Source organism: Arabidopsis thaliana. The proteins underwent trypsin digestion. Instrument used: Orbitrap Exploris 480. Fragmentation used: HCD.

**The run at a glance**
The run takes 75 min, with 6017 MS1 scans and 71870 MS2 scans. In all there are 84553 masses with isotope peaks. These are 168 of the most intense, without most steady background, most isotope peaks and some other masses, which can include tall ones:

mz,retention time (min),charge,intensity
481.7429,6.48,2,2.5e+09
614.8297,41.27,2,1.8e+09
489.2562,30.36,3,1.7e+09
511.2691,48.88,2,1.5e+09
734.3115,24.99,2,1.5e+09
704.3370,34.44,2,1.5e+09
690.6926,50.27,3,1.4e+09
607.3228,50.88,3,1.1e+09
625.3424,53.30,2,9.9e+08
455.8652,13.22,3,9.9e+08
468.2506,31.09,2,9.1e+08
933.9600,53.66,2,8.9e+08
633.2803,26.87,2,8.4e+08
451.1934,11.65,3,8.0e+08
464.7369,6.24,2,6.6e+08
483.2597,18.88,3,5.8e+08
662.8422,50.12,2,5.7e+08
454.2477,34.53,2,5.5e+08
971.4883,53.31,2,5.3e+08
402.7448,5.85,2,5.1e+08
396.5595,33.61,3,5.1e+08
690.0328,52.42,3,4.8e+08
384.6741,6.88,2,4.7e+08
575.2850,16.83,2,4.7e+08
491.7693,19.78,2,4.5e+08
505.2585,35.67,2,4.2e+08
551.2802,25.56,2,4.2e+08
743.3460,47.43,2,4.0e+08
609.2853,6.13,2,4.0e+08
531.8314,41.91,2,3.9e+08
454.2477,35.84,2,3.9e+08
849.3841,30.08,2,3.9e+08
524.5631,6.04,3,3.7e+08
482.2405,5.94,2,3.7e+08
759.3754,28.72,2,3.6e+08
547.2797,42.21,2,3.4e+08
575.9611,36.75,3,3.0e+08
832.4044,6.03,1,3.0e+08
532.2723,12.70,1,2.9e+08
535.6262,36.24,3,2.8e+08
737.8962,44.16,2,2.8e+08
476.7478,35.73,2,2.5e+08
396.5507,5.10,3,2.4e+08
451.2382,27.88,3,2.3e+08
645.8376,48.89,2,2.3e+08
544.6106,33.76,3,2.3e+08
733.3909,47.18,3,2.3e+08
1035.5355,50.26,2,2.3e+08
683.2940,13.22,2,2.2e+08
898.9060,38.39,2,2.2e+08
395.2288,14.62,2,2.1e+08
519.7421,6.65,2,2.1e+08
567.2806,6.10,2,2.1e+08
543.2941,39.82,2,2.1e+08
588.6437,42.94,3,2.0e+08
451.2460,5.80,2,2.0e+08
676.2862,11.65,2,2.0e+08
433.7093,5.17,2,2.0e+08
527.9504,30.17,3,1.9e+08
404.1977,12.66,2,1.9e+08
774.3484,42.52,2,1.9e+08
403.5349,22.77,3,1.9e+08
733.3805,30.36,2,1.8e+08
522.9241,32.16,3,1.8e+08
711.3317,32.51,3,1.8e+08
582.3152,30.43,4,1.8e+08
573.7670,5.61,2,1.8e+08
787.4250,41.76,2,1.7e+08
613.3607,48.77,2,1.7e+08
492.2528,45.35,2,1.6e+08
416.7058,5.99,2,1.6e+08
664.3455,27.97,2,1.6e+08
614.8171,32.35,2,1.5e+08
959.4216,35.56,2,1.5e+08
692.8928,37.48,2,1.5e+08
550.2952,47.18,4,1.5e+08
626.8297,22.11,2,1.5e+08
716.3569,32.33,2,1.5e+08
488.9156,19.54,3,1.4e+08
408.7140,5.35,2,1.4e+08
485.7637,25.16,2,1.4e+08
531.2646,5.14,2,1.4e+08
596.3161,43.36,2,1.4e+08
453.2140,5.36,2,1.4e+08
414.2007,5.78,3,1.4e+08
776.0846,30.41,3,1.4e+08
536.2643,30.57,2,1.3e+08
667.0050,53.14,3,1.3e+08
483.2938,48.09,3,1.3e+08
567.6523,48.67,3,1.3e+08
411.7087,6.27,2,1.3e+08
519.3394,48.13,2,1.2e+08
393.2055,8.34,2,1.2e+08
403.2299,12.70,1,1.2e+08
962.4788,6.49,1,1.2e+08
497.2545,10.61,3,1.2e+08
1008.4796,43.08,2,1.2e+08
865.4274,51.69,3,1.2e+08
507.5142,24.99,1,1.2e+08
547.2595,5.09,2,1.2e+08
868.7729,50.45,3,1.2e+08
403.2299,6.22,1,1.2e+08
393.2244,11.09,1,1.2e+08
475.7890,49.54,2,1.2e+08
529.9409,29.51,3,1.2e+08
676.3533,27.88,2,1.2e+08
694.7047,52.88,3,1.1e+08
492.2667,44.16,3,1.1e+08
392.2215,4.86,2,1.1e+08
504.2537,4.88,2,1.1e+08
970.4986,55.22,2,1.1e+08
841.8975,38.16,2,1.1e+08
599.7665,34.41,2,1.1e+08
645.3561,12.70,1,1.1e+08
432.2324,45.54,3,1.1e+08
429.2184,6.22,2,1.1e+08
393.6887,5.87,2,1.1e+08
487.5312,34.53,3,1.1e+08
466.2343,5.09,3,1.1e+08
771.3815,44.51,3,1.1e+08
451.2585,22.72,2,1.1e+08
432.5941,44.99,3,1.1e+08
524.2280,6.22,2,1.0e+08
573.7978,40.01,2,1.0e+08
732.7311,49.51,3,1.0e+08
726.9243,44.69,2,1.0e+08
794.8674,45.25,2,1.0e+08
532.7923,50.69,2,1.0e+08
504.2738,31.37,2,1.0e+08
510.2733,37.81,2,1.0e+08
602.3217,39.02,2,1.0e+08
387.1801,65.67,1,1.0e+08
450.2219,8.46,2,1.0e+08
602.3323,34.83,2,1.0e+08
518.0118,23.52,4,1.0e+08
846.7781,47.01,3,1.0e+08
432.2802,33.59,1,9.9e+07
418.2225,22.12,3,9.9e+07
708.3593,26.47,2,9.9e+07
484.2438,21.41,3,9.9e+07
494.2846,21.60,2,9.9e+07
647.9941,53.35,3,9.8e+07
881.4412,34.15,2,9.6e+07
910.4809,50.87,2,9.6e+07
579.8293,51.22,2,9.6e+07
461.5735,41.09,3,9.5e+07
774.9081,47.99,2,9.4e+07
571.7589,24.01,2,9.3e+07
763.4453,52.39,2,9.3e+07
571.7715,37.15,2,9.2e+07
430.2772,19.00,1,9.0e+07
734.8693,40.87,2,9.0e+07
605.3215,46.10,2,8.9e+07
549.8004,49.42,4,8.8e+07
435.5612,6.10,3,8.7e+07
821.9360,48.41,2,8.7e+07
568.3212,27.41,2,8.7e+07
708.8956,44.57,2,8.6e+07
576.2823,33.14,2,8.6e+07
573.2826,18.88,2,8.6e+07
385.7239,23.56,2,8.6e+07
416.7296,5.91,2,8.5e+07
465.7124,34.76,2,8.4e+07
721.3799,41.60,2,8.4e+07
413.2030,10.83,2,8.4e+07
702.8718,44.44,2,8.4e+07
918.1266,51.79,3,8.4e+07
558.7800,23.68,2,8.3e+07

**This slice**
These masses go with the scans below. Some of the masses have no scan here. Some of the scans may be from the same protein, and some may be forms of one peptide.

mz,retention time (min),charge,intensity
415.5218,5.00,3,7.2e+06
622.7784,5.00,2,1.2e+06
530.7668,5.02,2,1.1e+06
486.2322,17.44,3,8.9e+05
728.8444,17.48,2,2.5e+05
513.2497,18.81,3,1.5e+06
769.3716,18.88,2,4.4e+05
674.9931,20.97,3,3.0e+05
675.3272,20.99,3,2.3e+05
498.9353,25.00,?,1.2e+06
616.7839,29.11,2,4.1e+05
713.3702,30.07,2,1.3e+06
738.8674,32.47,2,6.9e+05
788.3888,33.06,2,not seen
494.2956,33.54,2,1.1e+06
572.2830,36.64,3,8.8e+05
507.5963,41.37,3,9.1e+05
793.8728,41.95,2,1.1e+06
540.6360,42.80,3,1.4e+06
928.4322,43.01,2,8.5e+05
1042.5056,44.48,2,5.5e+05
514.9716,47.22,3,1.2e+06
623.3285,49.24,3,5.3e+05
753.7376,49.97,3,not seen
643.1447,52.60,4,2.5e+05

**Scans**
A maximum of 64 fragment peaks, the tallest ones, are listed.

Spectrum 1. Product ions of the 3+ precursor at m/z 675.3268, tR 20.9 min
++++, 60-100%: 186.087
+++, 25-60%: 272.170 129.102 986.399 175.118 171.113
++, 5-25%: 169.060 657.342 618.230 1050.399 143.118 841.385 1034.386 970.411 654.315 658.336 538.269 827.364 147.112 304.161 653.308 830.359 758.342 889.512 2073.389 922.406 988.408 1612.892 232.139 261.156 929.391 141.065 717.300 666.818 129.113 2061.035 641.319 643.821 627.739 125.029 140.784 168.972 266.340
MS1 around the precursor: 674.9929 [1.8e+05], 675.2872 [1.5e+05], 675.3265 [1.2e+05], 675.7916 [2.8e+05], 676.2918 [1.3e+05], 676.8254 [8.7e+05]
Peak labels: 175.118 (y(1)); 272.170 (y(2)); 538.269 (y(4)); 653.308 (y(5)); 841.385 (y(7)); 988.408 (y(8)); 758.342 (y(14)++); 171.113 (b(2)); 970.411 (y(8)-H2O); 143.118 (a(2)); 186.087 (internal GGA); 129.113 (imm R); 654.315 (y(5) M+1)
What it could be:
  AVLSHGGAITQM[Oxidation]STDHEPR as its M+1 isotope 0.90
Protein: Probable protein phosphatase 2C 9 (At1g22280, Q9LME4)

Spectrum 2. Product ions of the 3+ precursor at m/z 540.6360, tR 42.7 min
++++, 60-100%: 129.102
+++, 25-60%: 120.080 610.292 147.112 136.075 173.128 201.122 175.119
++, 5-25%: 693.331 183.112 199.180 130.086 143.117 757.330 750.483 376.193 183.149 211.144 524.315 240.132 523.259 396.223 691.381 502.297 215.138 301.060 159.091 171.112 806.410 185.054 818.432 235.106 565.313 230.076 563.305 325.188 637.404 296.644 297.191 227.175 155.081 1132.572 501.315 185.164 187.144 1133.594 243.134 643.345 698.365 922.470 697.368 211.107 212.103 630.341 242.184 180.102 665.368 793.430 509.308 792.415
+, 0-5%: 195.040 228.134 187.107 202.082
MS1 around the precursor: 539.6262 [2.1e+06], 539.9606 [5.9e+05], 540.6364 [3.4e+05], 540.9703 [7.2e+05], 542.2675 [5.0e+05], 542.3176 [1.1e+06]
Peak labels: 175.119 (y(1)); 376.193 (y(3)); 523.259 (y(4)); 610.292 (y(5)); 757.330 (y(6)); 697.368 (y(13)++); 227.175 (b(2)); 750.483 (b(8)); 296.644 (y(5)-H2O++); 693.331 (y(6)-CH4SO); 806.410 (y(7)-CH4SO); 665.368 (y(13)-CH4SO++); 199.180 (a(2)); 212.103 (internal PGG); 228.134 (internal GGL); 325.188 (internal PGGL); 396.223 (internal PGGLA); 509.308 (internal PGGLAL); 120.080 (imm F)
What it could be:
  ILKPGGLALM[Oxidation]SFSNR 0.99
Protein: Methyltransferase type 11 domain-containing protein (At4g29590, A0A178UTX2)

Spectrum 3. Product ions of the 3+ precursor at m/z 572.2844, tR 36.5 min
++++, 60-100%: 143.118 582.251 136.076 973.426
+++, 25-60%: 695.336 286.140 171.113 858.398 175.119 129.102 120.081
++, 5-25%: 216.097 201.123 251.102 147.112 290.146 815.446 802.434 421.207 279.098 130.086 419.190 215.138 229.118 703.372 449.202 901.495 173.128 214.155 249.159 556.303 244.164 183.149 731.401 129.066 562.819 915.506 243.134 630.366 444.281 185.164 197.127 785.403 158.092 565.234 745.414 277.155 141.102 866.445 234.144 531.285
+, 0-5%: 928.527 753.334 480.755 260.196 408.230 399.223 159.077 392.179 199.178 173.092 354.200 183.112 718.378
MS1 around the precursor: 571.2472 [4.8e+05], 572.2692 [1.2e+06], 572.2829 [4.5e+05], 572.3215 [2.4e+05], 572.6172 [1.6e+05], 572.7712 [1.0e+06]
Peak labels: nothing assigned
What it could be: no peptide assigned

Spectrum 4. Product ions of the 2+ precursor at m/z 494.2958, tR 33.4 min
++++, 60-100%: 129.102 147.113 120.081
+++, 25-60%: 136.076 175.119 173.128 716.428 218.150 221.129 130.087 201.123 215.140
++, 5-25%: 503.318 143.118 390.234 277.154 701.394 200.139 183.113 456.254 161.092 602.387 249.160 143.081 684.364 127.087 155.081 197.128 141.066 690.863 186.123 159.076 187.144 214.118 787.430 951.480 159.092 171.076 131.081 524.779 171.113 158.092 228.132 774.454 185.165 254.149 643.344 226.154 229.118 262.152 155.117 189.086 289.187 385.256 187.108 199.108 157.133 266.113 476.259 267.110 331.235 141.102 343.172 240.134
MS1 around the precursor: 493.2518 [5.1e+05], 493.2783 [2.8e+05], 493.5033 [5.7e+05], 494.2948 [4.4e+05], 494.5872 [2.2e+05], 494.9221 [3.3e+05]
Peak labels: 147.113 (y(1)); 218.150 (y(2)); 289.187 (y(3)); 390.234 (y(4)); 503.318 (y(5)); 602.387 (y(6)); 716.428 (y(7)); 159.076 (b(2)); 129.102 (y(1)-H2O); 130.087 (y(1)-NH3); 200.139 (y(2)-H2O); 201.123 (y(2)-NH3); 141.066 (b(2)-H2O); 254.149 (b(3)-H2O); 131.081 (a(2))
What it could be:
  GTINVLTAAK 0.99
Protein: NAD-dependent epimerase/dehydratase domain-containing protein (At5g58490, A0A178UP34)

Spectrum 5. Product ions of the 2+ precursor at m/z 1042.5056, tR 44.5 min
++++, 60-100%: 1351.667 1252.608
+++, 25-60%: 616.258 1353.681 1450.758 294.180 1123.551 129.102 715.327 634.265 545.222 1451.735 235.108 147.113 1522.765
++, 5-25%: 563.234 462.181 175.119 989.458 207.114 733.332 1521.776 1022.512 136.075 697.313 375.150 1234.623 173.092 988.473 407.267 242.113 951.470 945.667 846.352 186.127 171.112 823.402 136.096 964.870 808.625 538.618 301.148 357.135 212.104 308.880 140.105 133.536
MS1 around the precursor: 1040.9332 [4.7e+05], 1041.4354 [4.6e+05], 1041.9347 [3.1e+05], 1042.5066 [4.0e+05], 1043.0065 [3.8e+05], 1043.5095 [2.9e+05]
Peak labels: 147.113 (y(1)); 294.180 (y(2)); 407.267 (y(3)); 951.470 (y(8)); 1022.512 (y(9)); 1123.551 (y(10)); 1252.608 (y(11)); 1351.667 (y(12)); 1450.758 (y(13)); 1521.776 (y(14)); 173.092 (b(2)); 462.181 (b(5)); 563.234 (b(6)); 634.265 (b(7)); 733.332 (b(8)); 129.102 (y(1)-H2O); 242.113 (b(3)-H2O); 545.222 (b(6)-H2O); 616.258 (b(7)-H2O); 715.327 (b(8)-H2O); 171.112 (internal AV); 301.148 (internal TAQ); 375.150 (internal SDTA)
What it could be:
  ATSSDTAVVETAQSDDVIFK 0.98
Protein: Alpha-amylase 3, chloroplastic (AMY3, Q94A41)

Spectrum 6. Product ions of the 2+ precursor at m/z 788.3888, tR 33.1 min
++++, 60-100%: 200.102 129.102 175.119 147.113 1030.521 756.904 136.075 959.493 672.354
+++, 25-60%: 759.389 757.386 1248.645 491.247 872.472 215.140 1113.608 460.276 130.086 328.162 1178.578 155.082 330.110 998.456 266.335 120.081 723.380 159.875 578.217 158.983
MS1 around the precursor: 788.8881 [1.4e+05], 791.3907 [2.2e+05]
Peak labels: 147.113 (y(1)); 460.276 (y(4)); 672.354 (y(6)); 759.389 (y(7)); 872.472 (y(8)); 959.493 (y(9)); 200.102 (b(2)); 328.162 (b(3)); 129.102 (y(1)-H2O); 130.086 (y(1)-NH3)
What it could be:
  AQQAM[Oxidation]ASLSPDALEK 0.99
Protein: Outer envelope protein 61 (OEP61, B7ZWR6)

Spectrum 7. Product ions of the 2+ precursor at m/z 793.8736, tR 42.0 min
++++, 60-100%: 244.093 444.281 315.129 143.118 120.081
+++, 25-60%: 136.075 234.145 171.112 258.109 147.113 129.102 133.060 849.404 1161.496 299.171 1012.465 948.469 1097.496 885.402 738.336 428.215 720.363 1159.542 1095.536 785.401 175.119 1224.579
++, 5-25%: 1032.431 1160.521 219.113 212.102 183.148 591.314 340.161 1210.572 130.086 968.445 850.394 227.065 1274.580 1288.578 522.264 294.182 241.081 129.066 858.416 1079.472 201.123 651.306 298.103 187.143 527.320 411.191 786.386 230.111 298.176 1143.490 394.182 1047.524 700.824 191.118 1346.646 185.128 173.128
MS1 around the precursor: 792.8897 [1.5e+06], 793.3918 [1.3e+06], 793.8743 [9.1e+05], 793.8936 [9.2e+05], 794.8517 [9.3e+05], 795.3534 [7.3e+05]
Peak labels: 147.113 (y(1)); 234.145 (y(2)); 444.281 (y(4)); 591.314 (y(5)); 720.363 (y(6)); 849.404 (y(7)); 1012.465 (y(8)); 1159.542 (y(9)); 1288.578 (y(10)); 171.112 (b(2)); 299.171 (b(3)); 428.215 (b(4)); 738.336 (b(6)); 129.102 (y(1)-H2O); 130.086 (y(1)-NH3); 527.320 (y(5)-CH4SO); 785.401 (y(7)-CH4SO); 948.469 (y(8)-CH4SO); 1095.536 (y(9)-CH4SO); 1224.579 (y(10)-CH4SO); 411.191 (b(4)-NH3); 1079.472 (b(9)-CH4SO); 143.118 (a(2)); 173.128 (internal IS-CO); 201.123 (internal IS); 230.111 (internal QE-CO); 258.109 (internal QE); 298.176 (internal PIS); 120.081 (imm F); 136.075 (imm Y)
What it could be:
  GLQEFYEEM[Oxidation]PISK 0.99
Protein: Alpha-amylase 3, chloroplastic (AMY3, Q94A41)
Probably co-isolated: DQALEM[Oxidation]FSENNFK, charge 2, m/z 794.85; its peaks: 244.093 (b(2)); 294.182 (y(2)); 315.129 (b(3)); 522.264 (y(4)); 651.306 (y(5)); 1161.496 (y(9)); 1274.580 (y(10))

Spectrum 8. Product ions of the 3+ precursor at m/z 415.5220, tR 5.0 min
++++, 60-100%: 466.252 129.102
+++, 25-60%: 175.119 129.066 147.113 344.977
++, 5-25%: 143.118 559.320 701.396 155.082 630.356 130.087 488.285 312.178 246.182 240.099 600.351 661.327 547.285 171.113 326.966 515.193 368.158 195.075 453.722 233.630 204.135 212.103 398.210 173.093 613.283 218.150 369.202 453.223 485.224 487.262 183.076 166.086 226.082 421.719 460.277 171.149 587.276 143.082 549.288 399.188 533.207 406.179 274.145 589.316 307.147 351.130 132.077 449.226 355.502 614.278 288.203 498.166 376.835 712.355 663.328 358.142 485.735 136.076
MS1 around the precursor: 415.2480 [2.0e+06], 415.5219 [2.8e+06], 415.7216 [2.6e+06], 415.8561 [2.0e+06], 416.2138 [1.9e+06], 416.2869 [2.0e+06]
Peak labels: 175.119 (y(1)); 312.178 (y(2)); 369.202 (y(3)); 466.252 (y(4)); 233.630 (y(4)++); 613.283 (y(5)); 307.147 (y(5)++); 712.355 (y(6)); 533.207 (b(4)); 449.226 (y(4)-NH3); 549.288 (y(5)-CH4SO); 240.099 (b(2)-H2O); 368.158 (b(3)-H2O); 515.193 (b(4)-H2O)
What it could be:
  EQQM[Oxidation]VM[Oxidation]PGHR 0.99
Protein: Translocon Sec61/SecY plug domain-containing protein (AN1_LOCUS2975, A0A654EF34)

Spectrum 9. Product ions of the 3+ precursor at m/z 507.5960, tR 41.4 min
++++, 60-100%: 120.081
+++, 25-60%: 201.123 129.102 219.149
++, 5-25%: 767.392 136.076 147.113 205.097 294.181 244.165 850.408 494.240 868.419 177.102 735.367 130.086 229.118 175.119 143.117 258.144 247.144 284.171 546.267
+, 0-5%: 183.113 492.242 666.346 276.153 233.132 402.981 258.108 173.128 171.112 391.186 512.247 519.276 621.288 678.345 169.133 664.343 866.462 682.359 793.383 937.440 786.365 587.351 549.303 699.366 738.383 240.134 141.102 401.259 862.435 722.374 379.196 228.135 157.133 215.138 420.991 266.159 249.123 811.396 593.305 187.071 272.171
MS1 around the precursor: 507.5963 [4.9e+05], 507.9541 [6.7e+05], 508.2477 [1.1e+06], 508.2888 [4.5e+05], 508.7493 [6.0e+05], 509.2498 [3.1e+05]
Peak labels: 147.113 (y(1)); 284.171 (y(2)); 546.267 (y(4)); 937.440 (y(7)); 229.118 (b(2)); 699.366 (b(6)); 862.435 (b(7)); 129.102 (y(1)-H2O); 130.086 (y(1)-NH3); 266.159 (y(2)-H2O); 201.123 (a(2)); 228.135 (internal LN); 120.081 (imm F); 136.076 (imm Y)
What it could be:
  DLLNKDYIFDHK 0.99
Protein: Mitochondrial outer membrane protein porin 4 (VDAC4, Q9FKM2)

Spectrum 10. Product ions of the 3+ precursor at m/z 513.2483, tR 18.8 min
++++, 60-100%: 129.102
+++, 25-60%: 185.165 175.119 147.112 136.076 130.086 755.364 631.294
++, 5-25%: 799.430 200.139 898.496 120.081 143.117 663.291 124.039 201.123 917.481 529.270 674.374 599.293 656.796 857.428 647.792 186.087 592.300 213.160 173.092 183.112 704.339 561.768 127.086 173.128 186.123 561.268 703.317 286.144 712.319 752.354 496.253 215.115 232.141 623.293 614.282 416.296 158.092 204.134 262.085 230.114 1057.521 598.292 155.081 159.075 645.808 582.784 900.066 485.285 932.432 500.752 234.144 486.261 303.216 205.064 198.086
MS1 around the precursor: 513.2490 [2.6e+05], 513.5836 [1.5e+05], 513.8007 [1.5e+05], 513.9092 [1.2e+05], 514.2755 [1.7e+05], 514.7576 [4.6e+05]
Peak labels: 175.119 (y(1)); 303.216 (y(2)); 416.296 (y(3)); 674.374 (y(5)); 917.481 (y(7)); 561.268 (y(9)++); 663.291 (y(11)++); 213.160 (b(2)); 158.092 (y(1)-NH3); 200.139 (y(3)-NH3++); 529.270 (y(9)-CH4SO++); 631.294 (y(11)-CH4SO++); 185.165 (a(2)); 262.085 (internal GM[Oxidation]G); 561.768 (y(9)++ M+1)
What it could be:
  IVGM[Oxidation]GM[Oxidation]NEEELKR 0.98
Protein: Methyltransferase type 11 domain-containing protein (At4g29590, A0A178UTX2)

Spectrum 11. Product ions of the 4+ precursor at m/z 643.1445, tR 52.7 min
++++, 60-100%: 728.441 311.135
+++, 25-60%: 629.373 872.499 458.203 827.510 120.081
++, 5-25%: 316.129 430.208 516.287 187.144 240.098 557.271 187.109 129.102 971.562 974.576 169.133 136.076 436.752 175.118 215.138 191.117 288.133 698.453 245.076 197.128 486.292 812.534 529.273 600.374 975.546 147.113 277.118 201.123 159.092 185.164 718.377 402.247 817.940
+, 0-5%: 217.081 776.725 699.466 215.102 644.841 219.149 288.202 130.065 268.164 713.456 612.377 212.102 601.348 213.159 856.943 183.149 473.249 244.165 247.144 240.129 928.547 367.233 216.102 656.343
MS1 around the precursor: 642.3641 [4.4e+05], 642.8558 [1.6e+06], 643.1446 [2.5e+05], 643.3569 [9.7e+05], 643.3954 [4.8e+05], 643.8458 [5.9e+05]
Peak labels: 147.113 (y(1)); 244.165 (y(2)); 600.374 (y(5)); 713.456 (y(6)); 812.534 (y(7)); 215.138 (b(2)); 129.102 (y(1)-H2O); 197.128 (b(2)-H2O); 187.144 (a(2))
What it could be:
  TLPVAVVEVVKPESPVLVIVEKPK 0.90
Protein: Eukaryotic translation initiation factor 4B3 (EIF4B3, Q9SZP8)

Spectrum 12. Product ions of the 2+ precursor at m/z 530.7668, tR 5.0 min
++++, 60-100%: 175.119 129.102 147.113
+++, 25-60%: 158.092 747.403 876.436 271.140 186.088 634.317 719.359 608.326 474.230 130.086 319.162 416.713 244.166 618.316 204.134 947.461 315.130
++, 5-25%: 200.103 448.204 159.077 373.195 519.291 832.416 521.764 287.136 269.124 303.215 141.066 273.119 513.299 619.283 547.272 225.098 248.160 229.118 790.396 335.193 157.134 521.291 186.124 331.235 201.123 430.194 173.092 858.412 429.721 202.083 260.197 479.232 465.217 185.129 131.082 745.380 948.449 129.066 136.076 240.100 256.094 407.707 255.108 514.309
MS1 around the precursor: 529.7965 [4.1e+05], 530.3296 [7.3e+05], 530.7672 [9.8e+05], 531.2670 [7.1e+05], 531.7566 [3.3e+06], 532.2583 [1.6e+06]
Peak labels: 147.113 (y(1)); 248.160 (y(2)); 335.193 (y(3)); 521.291 (y(5)); 608.326 (y(6)); 745.380 (y(7)); 373.195 (y(7)++); 832.416 (y(8)); 416.713 (y(8)++); 474.230 (y(9)++); 229.118 (b(2)); 129.102 (y(1)-H2O); 130.086 (y(1)-NH3); 407.707 (y(8)-H2O++); 465.217 (y(9)-H2O++); 201.123 (a(2)); 521.764 (p-H2O++)
What it could be:
  IDSHSSVSTK 0.99
Protein: Mitochondrial outer membrane protein porin 4 (VDAC4, Q9FKM2)

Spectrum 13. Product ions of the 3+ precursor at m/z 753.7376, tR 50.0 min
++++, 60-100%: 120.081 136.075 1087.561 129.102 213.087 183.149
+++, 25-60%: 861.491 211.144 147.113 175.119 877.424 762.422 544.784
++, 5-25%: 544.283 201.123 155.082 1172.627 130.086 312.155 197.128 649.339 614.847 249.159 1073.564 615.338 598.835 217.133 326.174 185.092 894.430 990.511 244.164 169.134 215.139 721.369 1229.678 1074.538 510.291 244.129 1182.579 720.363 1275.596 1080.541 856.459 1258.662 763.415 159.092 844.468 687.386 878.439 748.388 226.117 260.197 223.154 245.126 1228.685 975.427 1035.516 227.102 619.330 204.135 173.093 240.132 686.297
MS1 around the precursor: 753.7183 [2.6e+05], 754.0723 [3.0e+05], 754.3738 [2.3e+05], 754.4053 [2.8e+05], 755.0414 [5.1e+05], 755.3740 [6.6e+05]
Peak labels: 175.119 (y(1)); 619.330 (y(5)); 748.388 (y(6)); 877.424 (y(7)); 990.511 (y(8)); 1087.561 (y(9)); 544.283 (y(9)++); 649.339 (b(7)); 762.422 (b(8)); 861.491 (b(9)); 1073.564 (b(11)); 1172.627 (b(12)); 844.468 (b(9)-NH3); 312.155 (internal VPD); 544.784 (y(9)++ M+1)
What it could be:
  NAGVHGLLVPDVPLEETETLR 0.99
Protein: Tryptophan synthase alpha chain (TRPA1, O22765)

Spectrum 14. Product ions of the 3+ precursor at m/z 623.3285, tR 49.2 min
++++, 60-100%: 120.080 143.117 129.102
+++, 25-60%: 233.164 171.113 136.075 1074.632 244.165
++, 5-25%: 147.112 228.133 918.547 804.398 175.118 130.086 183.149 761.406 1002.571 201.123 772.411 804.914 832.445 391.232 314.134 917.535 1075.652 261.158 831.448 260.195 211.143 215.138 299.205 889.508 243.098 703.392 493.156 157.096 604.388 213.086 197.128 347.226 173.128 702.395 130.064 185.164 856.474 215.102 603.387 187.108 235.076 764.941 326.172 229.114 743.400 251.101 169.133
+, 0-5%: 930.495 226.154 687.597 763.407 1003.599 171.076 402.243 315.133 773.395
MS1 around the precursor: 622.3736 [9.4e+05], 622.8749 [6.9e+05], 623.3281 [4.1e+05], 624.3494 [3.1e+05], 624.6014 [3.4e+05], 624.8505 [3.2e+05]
Peak labels: 147.112 (y(1)); 260.195 (y(2)); 347.226 (y(3)); 761.406 (y(7)); 889.508 (y(8)); 1002.571 (y(9)); 804.398 (y(14)++); 261.158 (b(2)); 129.102 (y(1)-H2O); 130.086 (y(1)-NH3); 743.400 (y(7)-H2O); 772.411 (y(14)-CH4SO++); 233.164 (a(2)); 493.156 (internal SM[Oxidation]EE); 120.080 (imm F)
What it could be:
  FISM[Oxidation]EEIIKEGVESLK 0.90
Protein: NAD-dependent epimerase/dehydratase domain-containing protein (At5g58490, A0A178UP34)

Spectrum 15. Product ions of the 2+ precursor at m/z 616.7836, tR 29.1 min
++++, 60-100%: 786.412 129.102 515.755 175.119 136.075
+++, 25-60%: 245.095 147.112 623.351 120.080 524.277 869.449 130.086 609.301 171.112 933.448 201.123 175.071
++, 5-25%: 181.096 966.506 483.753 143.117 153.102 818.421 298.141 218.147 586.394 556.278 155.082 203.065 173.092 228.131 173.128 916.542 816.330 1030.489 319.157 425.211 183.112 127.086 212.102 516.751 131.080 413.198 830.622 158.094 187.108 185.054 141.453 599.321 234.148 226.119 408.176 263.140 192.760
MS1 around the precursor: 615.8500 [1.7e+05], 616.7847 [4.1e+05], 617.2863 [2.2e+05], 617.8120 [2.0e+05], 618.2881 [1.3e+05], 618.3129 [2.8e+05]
Peak labels: 175.119 (y(1)); 425.211 (y(3)); 524.277 (y(4)); 623.351 (y(5)); 786.412 (y(6)); 933.448 (y(7)); 1030.489 (y(8)); 515.755 (y(8)++); 203.065 (b(2)); 158.094 (y(1)-NH3); 869.449 (y(7)-CH4SO); 966.506 (y(8)-CH4SO); 483.753 (y(8)-CH4SO++); 185.054 (b(2)-H2O); 175.071 (a(2)); 136.075 (imm Y)
What it could be:
  SDPM[Oxidation]YVVYSR 0.99
Protein: Methyltransferase type 11 domain-containing protein (At4g29590, A0A178UTX2)

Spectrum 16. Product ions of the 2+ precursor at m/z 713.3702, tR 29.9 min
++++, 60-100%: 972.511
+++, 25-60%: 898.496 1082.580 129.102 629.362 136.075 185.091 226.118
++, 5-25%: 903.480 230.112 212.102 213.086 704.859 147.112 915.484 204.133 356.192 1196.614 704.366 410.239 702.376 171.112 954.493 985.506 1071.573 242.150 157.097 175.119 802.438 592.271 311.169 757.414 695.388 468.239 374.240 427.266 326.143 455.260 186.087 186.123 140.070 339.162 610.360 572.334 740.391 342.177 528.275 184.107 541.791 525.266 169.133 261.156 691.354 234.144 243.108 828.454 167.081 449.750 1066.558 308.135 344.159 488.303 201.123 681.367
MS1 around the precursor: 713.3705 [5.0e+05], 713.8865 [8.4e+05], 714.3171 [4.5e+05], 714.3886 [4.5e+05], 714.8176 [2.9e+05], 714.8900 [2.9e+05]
Peak labels: 147.112 (y(1)); 261.156 (y(2)); 374.240 (y(3)); 702.376 (y(6)); 898.496 (y(8)); 449.750 (y(8)++); 1082.580 (y(10)); 541.791 (y(10)++); 1196.614 (y(11)); 230.112 (b(2)); 344.159 (b(3)); 129.102 (y(1)-H2O); 427.266 (y(4)-H2O); 212.102 (b(2)-H2O); 213.086 (b(2)-NH3); 326.143 (b(3)-H2O); 704.366 (p-H2O++); 704.859 (p-NH3++); 525.266 (internal PVEQA)
What it could be:
  QTNPSPVEQALNK 0.99
Protein: Methyltransferase type 11 domain-containing protein (At4g29590, A0A178UTX2)
Probably co-isolated: LGANVGSAQGPTGLGK, charge 2, m/z 713.89; its peaks: 171.112 (b(2)); 204.133 (y(2)); 242.150 (b(3)); 356.192 (b(4)); 455.260 (b(5)); 572.334 (y(6)); 629.362 (y(7)); 757.414 (y(8)); 828.454 (y(9)); 915.484 (y(10)); 972.511 (y(11)); 1071.573 (y(12))

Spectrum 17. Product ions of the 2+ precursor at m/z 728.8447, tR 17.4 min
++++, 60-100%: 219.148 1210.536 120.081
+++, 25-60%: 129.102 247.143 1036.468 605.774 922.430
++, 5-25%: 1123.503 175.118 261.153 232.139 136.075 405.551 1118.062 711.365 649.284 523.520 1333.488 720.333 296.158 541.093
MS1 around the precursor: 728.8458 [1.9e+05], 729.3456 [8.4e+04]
Peak labels: 922.430 (y(9)); 1036.468 (y(10)); 1123.503 (y(11)); 1210.536 (y(12)); 605.774 (y(12)++); 247.143 (b(2)); 649.284 (b(7)); 129.102 (y(1)-H2O); 219.148 (a(2)); 720.333 (p-NH3++); 120.081 (imm F)
What it could be:
  FVSSNGGGGDRFEK 0.90
Protein: Eukaryotic translation initiation factor 4B3 (EIF4B3, Q9SZP8)

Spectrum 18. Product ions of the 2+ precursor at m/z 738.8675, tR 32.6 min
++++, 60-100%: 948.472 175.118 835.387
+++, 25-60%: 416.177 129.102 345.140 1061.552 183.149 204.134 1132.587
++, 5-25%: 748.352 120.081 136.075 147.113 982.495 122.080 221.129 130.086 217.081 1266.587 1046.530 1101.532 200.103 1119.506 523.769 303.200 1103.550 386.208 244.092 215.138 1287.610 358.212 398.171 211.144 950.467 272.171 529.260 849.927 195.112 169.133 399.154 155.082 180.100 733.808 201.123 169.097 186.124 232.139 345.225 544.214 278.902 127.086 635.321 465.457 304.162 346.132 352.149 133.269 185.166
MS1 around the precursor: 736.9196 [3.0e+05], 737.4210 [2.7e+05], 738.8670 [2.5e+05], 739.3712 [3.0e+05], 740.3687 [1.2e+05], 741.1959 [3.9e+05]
Peak labels: 175.118 (y(1)); 232.139 (y(2)); 345.225 (y(3)); 748.352 (y(7)); 835.387 (y(8)); 948.472 (y(9)); 1061.552 (y(10)); 1132.587 (y(11)); 217.081 (b(2)); 345.140 (b(3)); 416.177 (b(4)); 529.260 (b(5)); 398.171 (b(4)-H2O); 399.154 (b(4)-NH3); 200.103 (internal QA); 201.123 (internal LS); 244.092 (internal DQ)
What it could be:
  TDQAILSNSSDLGR 0.99
Protein: Probable protein phosphatase 2C 9 (At1g22280, Q9LME4)

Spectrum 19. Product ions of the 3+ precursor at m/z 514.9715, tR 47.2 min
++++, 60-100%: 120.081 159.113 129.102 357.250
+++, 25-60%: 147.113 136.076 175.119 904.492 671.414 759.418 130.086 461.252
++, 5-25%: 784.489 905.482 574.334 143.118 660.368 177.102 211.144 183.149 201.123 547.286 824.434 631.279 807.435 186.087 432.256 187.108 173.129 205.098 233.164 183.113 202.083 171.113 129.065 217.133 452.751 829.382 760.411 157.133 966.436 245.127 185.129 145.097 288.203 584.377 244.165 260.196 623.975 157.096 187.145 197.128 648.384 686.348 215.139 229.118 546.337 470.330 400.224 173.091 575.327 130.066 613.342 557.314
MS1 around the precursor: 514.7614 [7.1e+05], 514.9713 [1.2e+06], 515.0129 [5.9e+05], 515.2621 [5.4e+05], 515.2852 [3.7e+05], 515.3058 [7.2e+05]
Peak labels: 147.113 (y(1)); 260.196 (y(2)); 357.250 (y(3)); 470.330 (y(4)); 584.377 (y(5)); 671.414 (y(6)); 784.489 (y(7)); 461.252 (b(5)); 574.334 (b(6)); 759.418 (b(8)); 129.102 (y(1)-H2O); 130.086 (y(1)-NH3); 557.314 (b(6)-NH3); 613.342 (b(7)-H2O); 546.337 (a(6)); 120.081 (imm F)
What it could be:
  KGFGALGQLSNIPLK 0.99
Protein: Alpha-amylase 3, chloroplastic (AMY3, Q94A41)

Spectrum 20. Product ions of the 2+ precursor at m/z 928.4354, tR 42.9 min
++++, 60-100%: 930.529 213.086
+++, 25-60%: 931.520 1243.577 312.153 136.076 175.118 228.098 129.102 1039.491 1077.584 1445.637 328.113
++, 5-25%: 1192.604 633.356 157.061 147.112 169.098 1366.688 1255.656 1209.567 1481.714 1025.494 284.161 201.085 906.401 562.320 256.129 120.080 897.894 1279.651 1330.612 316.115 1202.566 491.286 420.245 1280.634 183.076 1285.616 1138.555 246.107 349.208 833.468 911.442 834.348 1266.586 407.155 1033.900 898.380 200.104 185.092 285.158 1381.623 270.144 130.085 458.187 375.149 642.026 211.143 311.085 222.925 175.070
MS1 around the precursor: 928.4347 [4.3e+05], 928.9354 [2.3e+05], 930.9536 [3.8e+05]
Peak labels: 147.112 (y(1)); 349.208 (y(3)); 420.245 (y(4)); 491.286 (y(5)); 562.320 (y(6)); 633.356 (y(7)); 833.468 (y(9)); 930.529 (y(10)); 1077.584 (y(11)); 1192.604 (y(12)); 1279.651 (y(13)); 1366.688 (y(14)); 1481.714 (y(15)); 175.070 (b(2)); 246.107 (b(3)); 375.149 (b(4)); 129.102 (y(1)-H2O); 130.085 (y(1)-NH3); 157.061 (b(2)-H2O); 228.098 (b(3)-H2O); 285.158 (internal AAAA); 316.115 (internal AED); 120.080 (imm F)
What it could be:
  SSAEDSSDFPSLAAAATTK 0.99
Protein: Eukaryotic translation initiation factor 4B3 (EIF4B3, Q9SZP8)

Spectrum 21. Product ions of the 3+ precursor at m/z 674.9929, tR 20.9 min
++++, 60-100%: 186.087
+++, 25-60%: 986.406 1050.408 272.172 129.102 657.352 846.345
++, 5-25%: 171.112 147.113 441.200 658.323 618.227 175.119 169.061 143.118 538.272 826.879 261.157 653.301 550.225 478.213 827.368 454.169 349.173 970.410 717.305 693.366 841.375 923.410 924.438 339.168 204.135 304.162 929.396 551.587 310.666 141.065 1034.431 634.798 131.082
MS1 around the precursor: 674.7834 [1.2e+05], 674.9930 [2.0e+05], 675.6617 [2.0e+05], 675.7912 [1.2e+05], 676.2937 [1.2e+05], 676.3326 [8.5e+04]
Peak labels: 175.119 (y(1)); 272.172 (y(2)); 538.272 (y(4)); 653.301 (y(5)); 841.375 (y(7)); 826.879 (y(15)++); 171.112 (b(2)); 693.366 (b(8)); 970.410 (y(8)-H2O); 550.225 (y(9)-NH3++); 143.118 (a(2)); 186.087 (internal GGA)
What it could be:
  AVLSHGGAITQM[Oxidation]STDHEPR 0.90
Protein: Probable protein phosphatase 2C 9 (At1g22280, Q9LME4)

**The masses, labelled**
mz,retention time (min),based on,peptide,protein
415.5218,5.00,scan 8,EQQM[Oxidation]VM[Oxidation]PGHR,Translocon Sec61/SecY plug domain-containing protein (A0A654EF34)
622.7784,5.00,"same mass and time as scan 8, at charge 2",EQQM[Oxidation]VM[Oxidation]PGHR,Translocon Sec61/SecY plug domain-containing protein (A0A654EF34)
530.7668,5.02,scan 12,IDSHSSVSTK,VDAC4
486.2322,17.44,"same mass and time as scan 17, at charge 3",FVSSNGGGGDRFEK,EIF4B3
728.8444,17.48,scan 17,FVSSNGGGGDRFEK,EIF4B3
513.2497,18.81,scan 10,IVGM[Oxidation]GM[Oxidation]NEEELKR,Methyltransferase type 11 domain-containing protein (A0A178UTX2)
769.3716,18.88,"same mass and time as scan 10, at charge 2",IVGM[Oxidation]GM[Oxidation]NEEELKR,Methyltransferase type 11 domain-containing protein (A0A178UTX2)
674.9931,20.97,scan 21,AVLSHGGAITQM[Oxidation]STDHEPR,At1g22280
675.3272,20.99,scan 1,AVLSHGGAITQM[Oxidation]STDHEPR as its M+1 isotope,At1g22280
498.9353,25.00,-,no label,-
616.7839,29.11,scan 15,SDPM[Oxidation]YVVYSR,Methyltransferase type 11 domain-containing protein (A0A178UTX2)
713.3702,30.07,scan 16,QTNPSPVEQALNK,Methyltransferase type 11 domain-containing protein (A0A178UTX2)
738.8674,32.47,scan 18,TDQAILSNSSDLGR,At1g22280
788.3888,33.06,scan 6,AQQAM[Oxidation]ASLSPDALEK,OEP61
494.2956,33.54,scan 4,GTINVLTAAK,NAD-dependent epimerase/dehydratase domain-containing protein (A0A178UP34)
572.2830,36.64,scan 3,no label,-
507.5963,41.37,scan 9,DLLNKDYIFDHK,VDAC4
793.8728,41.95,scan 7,GLQEFYEEM[Oxidation]PISK,AMY3
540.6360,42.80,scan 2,ILKPGGLALM[Oxidation]SFSNR,Methyltransferase type 11 domain-containing protein (A0A178UTX2)
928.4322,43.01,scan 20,SSAEDSSDFPSLAAAATTK,EIF4B3
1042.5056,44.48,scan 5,ATSSDTAVVETAQSDDVIFK,AMY3
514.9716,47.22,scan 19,KGFGALGQLSNIPLK,AMY3
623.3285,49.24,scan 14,FISM[Oxidation]EEIIKEGVESLK,NAD-dependent epimerase/dehydratase domain-containing protein (A0A178UP34)
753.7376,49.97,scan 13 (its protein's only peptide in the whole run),NAGVHGLLVPDVPLEETETLR,TRPA1 (rests on one peptide)
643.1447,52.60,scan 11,TLPVAVVEVVKPESPVLVIVEKPK,EIF4B3

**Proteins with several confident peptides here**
- Scans 1, 18 and 21: 2 peptides of Probable protein phosphatase 2C 9 (At1g22280, Q9LME4). These scans cover residues 110-123 and 149-167 of its 281 residues.
- Scans 2, 10, 15 and 16: 4 peptides of Methyltransferase type 11 domain-containing protein (At4g29590, A0A178UTX2). These scans cover residues 87-99, 180-192, 242-256 and 303-312 of its 317 residues.
- Scans 4 and 14: 2 peptides of NAD-dependent epimerase/dehydratase domain-containing protein (At5g58490, A0A178UP34). These scans cover residues 108-117 and 303-318 of its 324 residues.
- Scans 5, 7 and 19: 3 peptides of Alpha-amylase 3, chloroplastic (AMY3, Q94A41). These scans cover residues 66-85, 228-242 and 258-270 of its 887 residues.
- Scans 9 and 12: 2 peptides of Mitochondrial outer membrane protein porin 4 (VDAC4, Q9FKM2). These scans cover residues 17-28 and 71-80 of its 274 residues.
- Scans 11, 17 and 20: 3 peptides of Eukaryotic translation initiation factor 4B3 (EIF4B3, Q9SZP8). These scans cover residues 37-55, 218-231 and 287-310 of its 452 residues.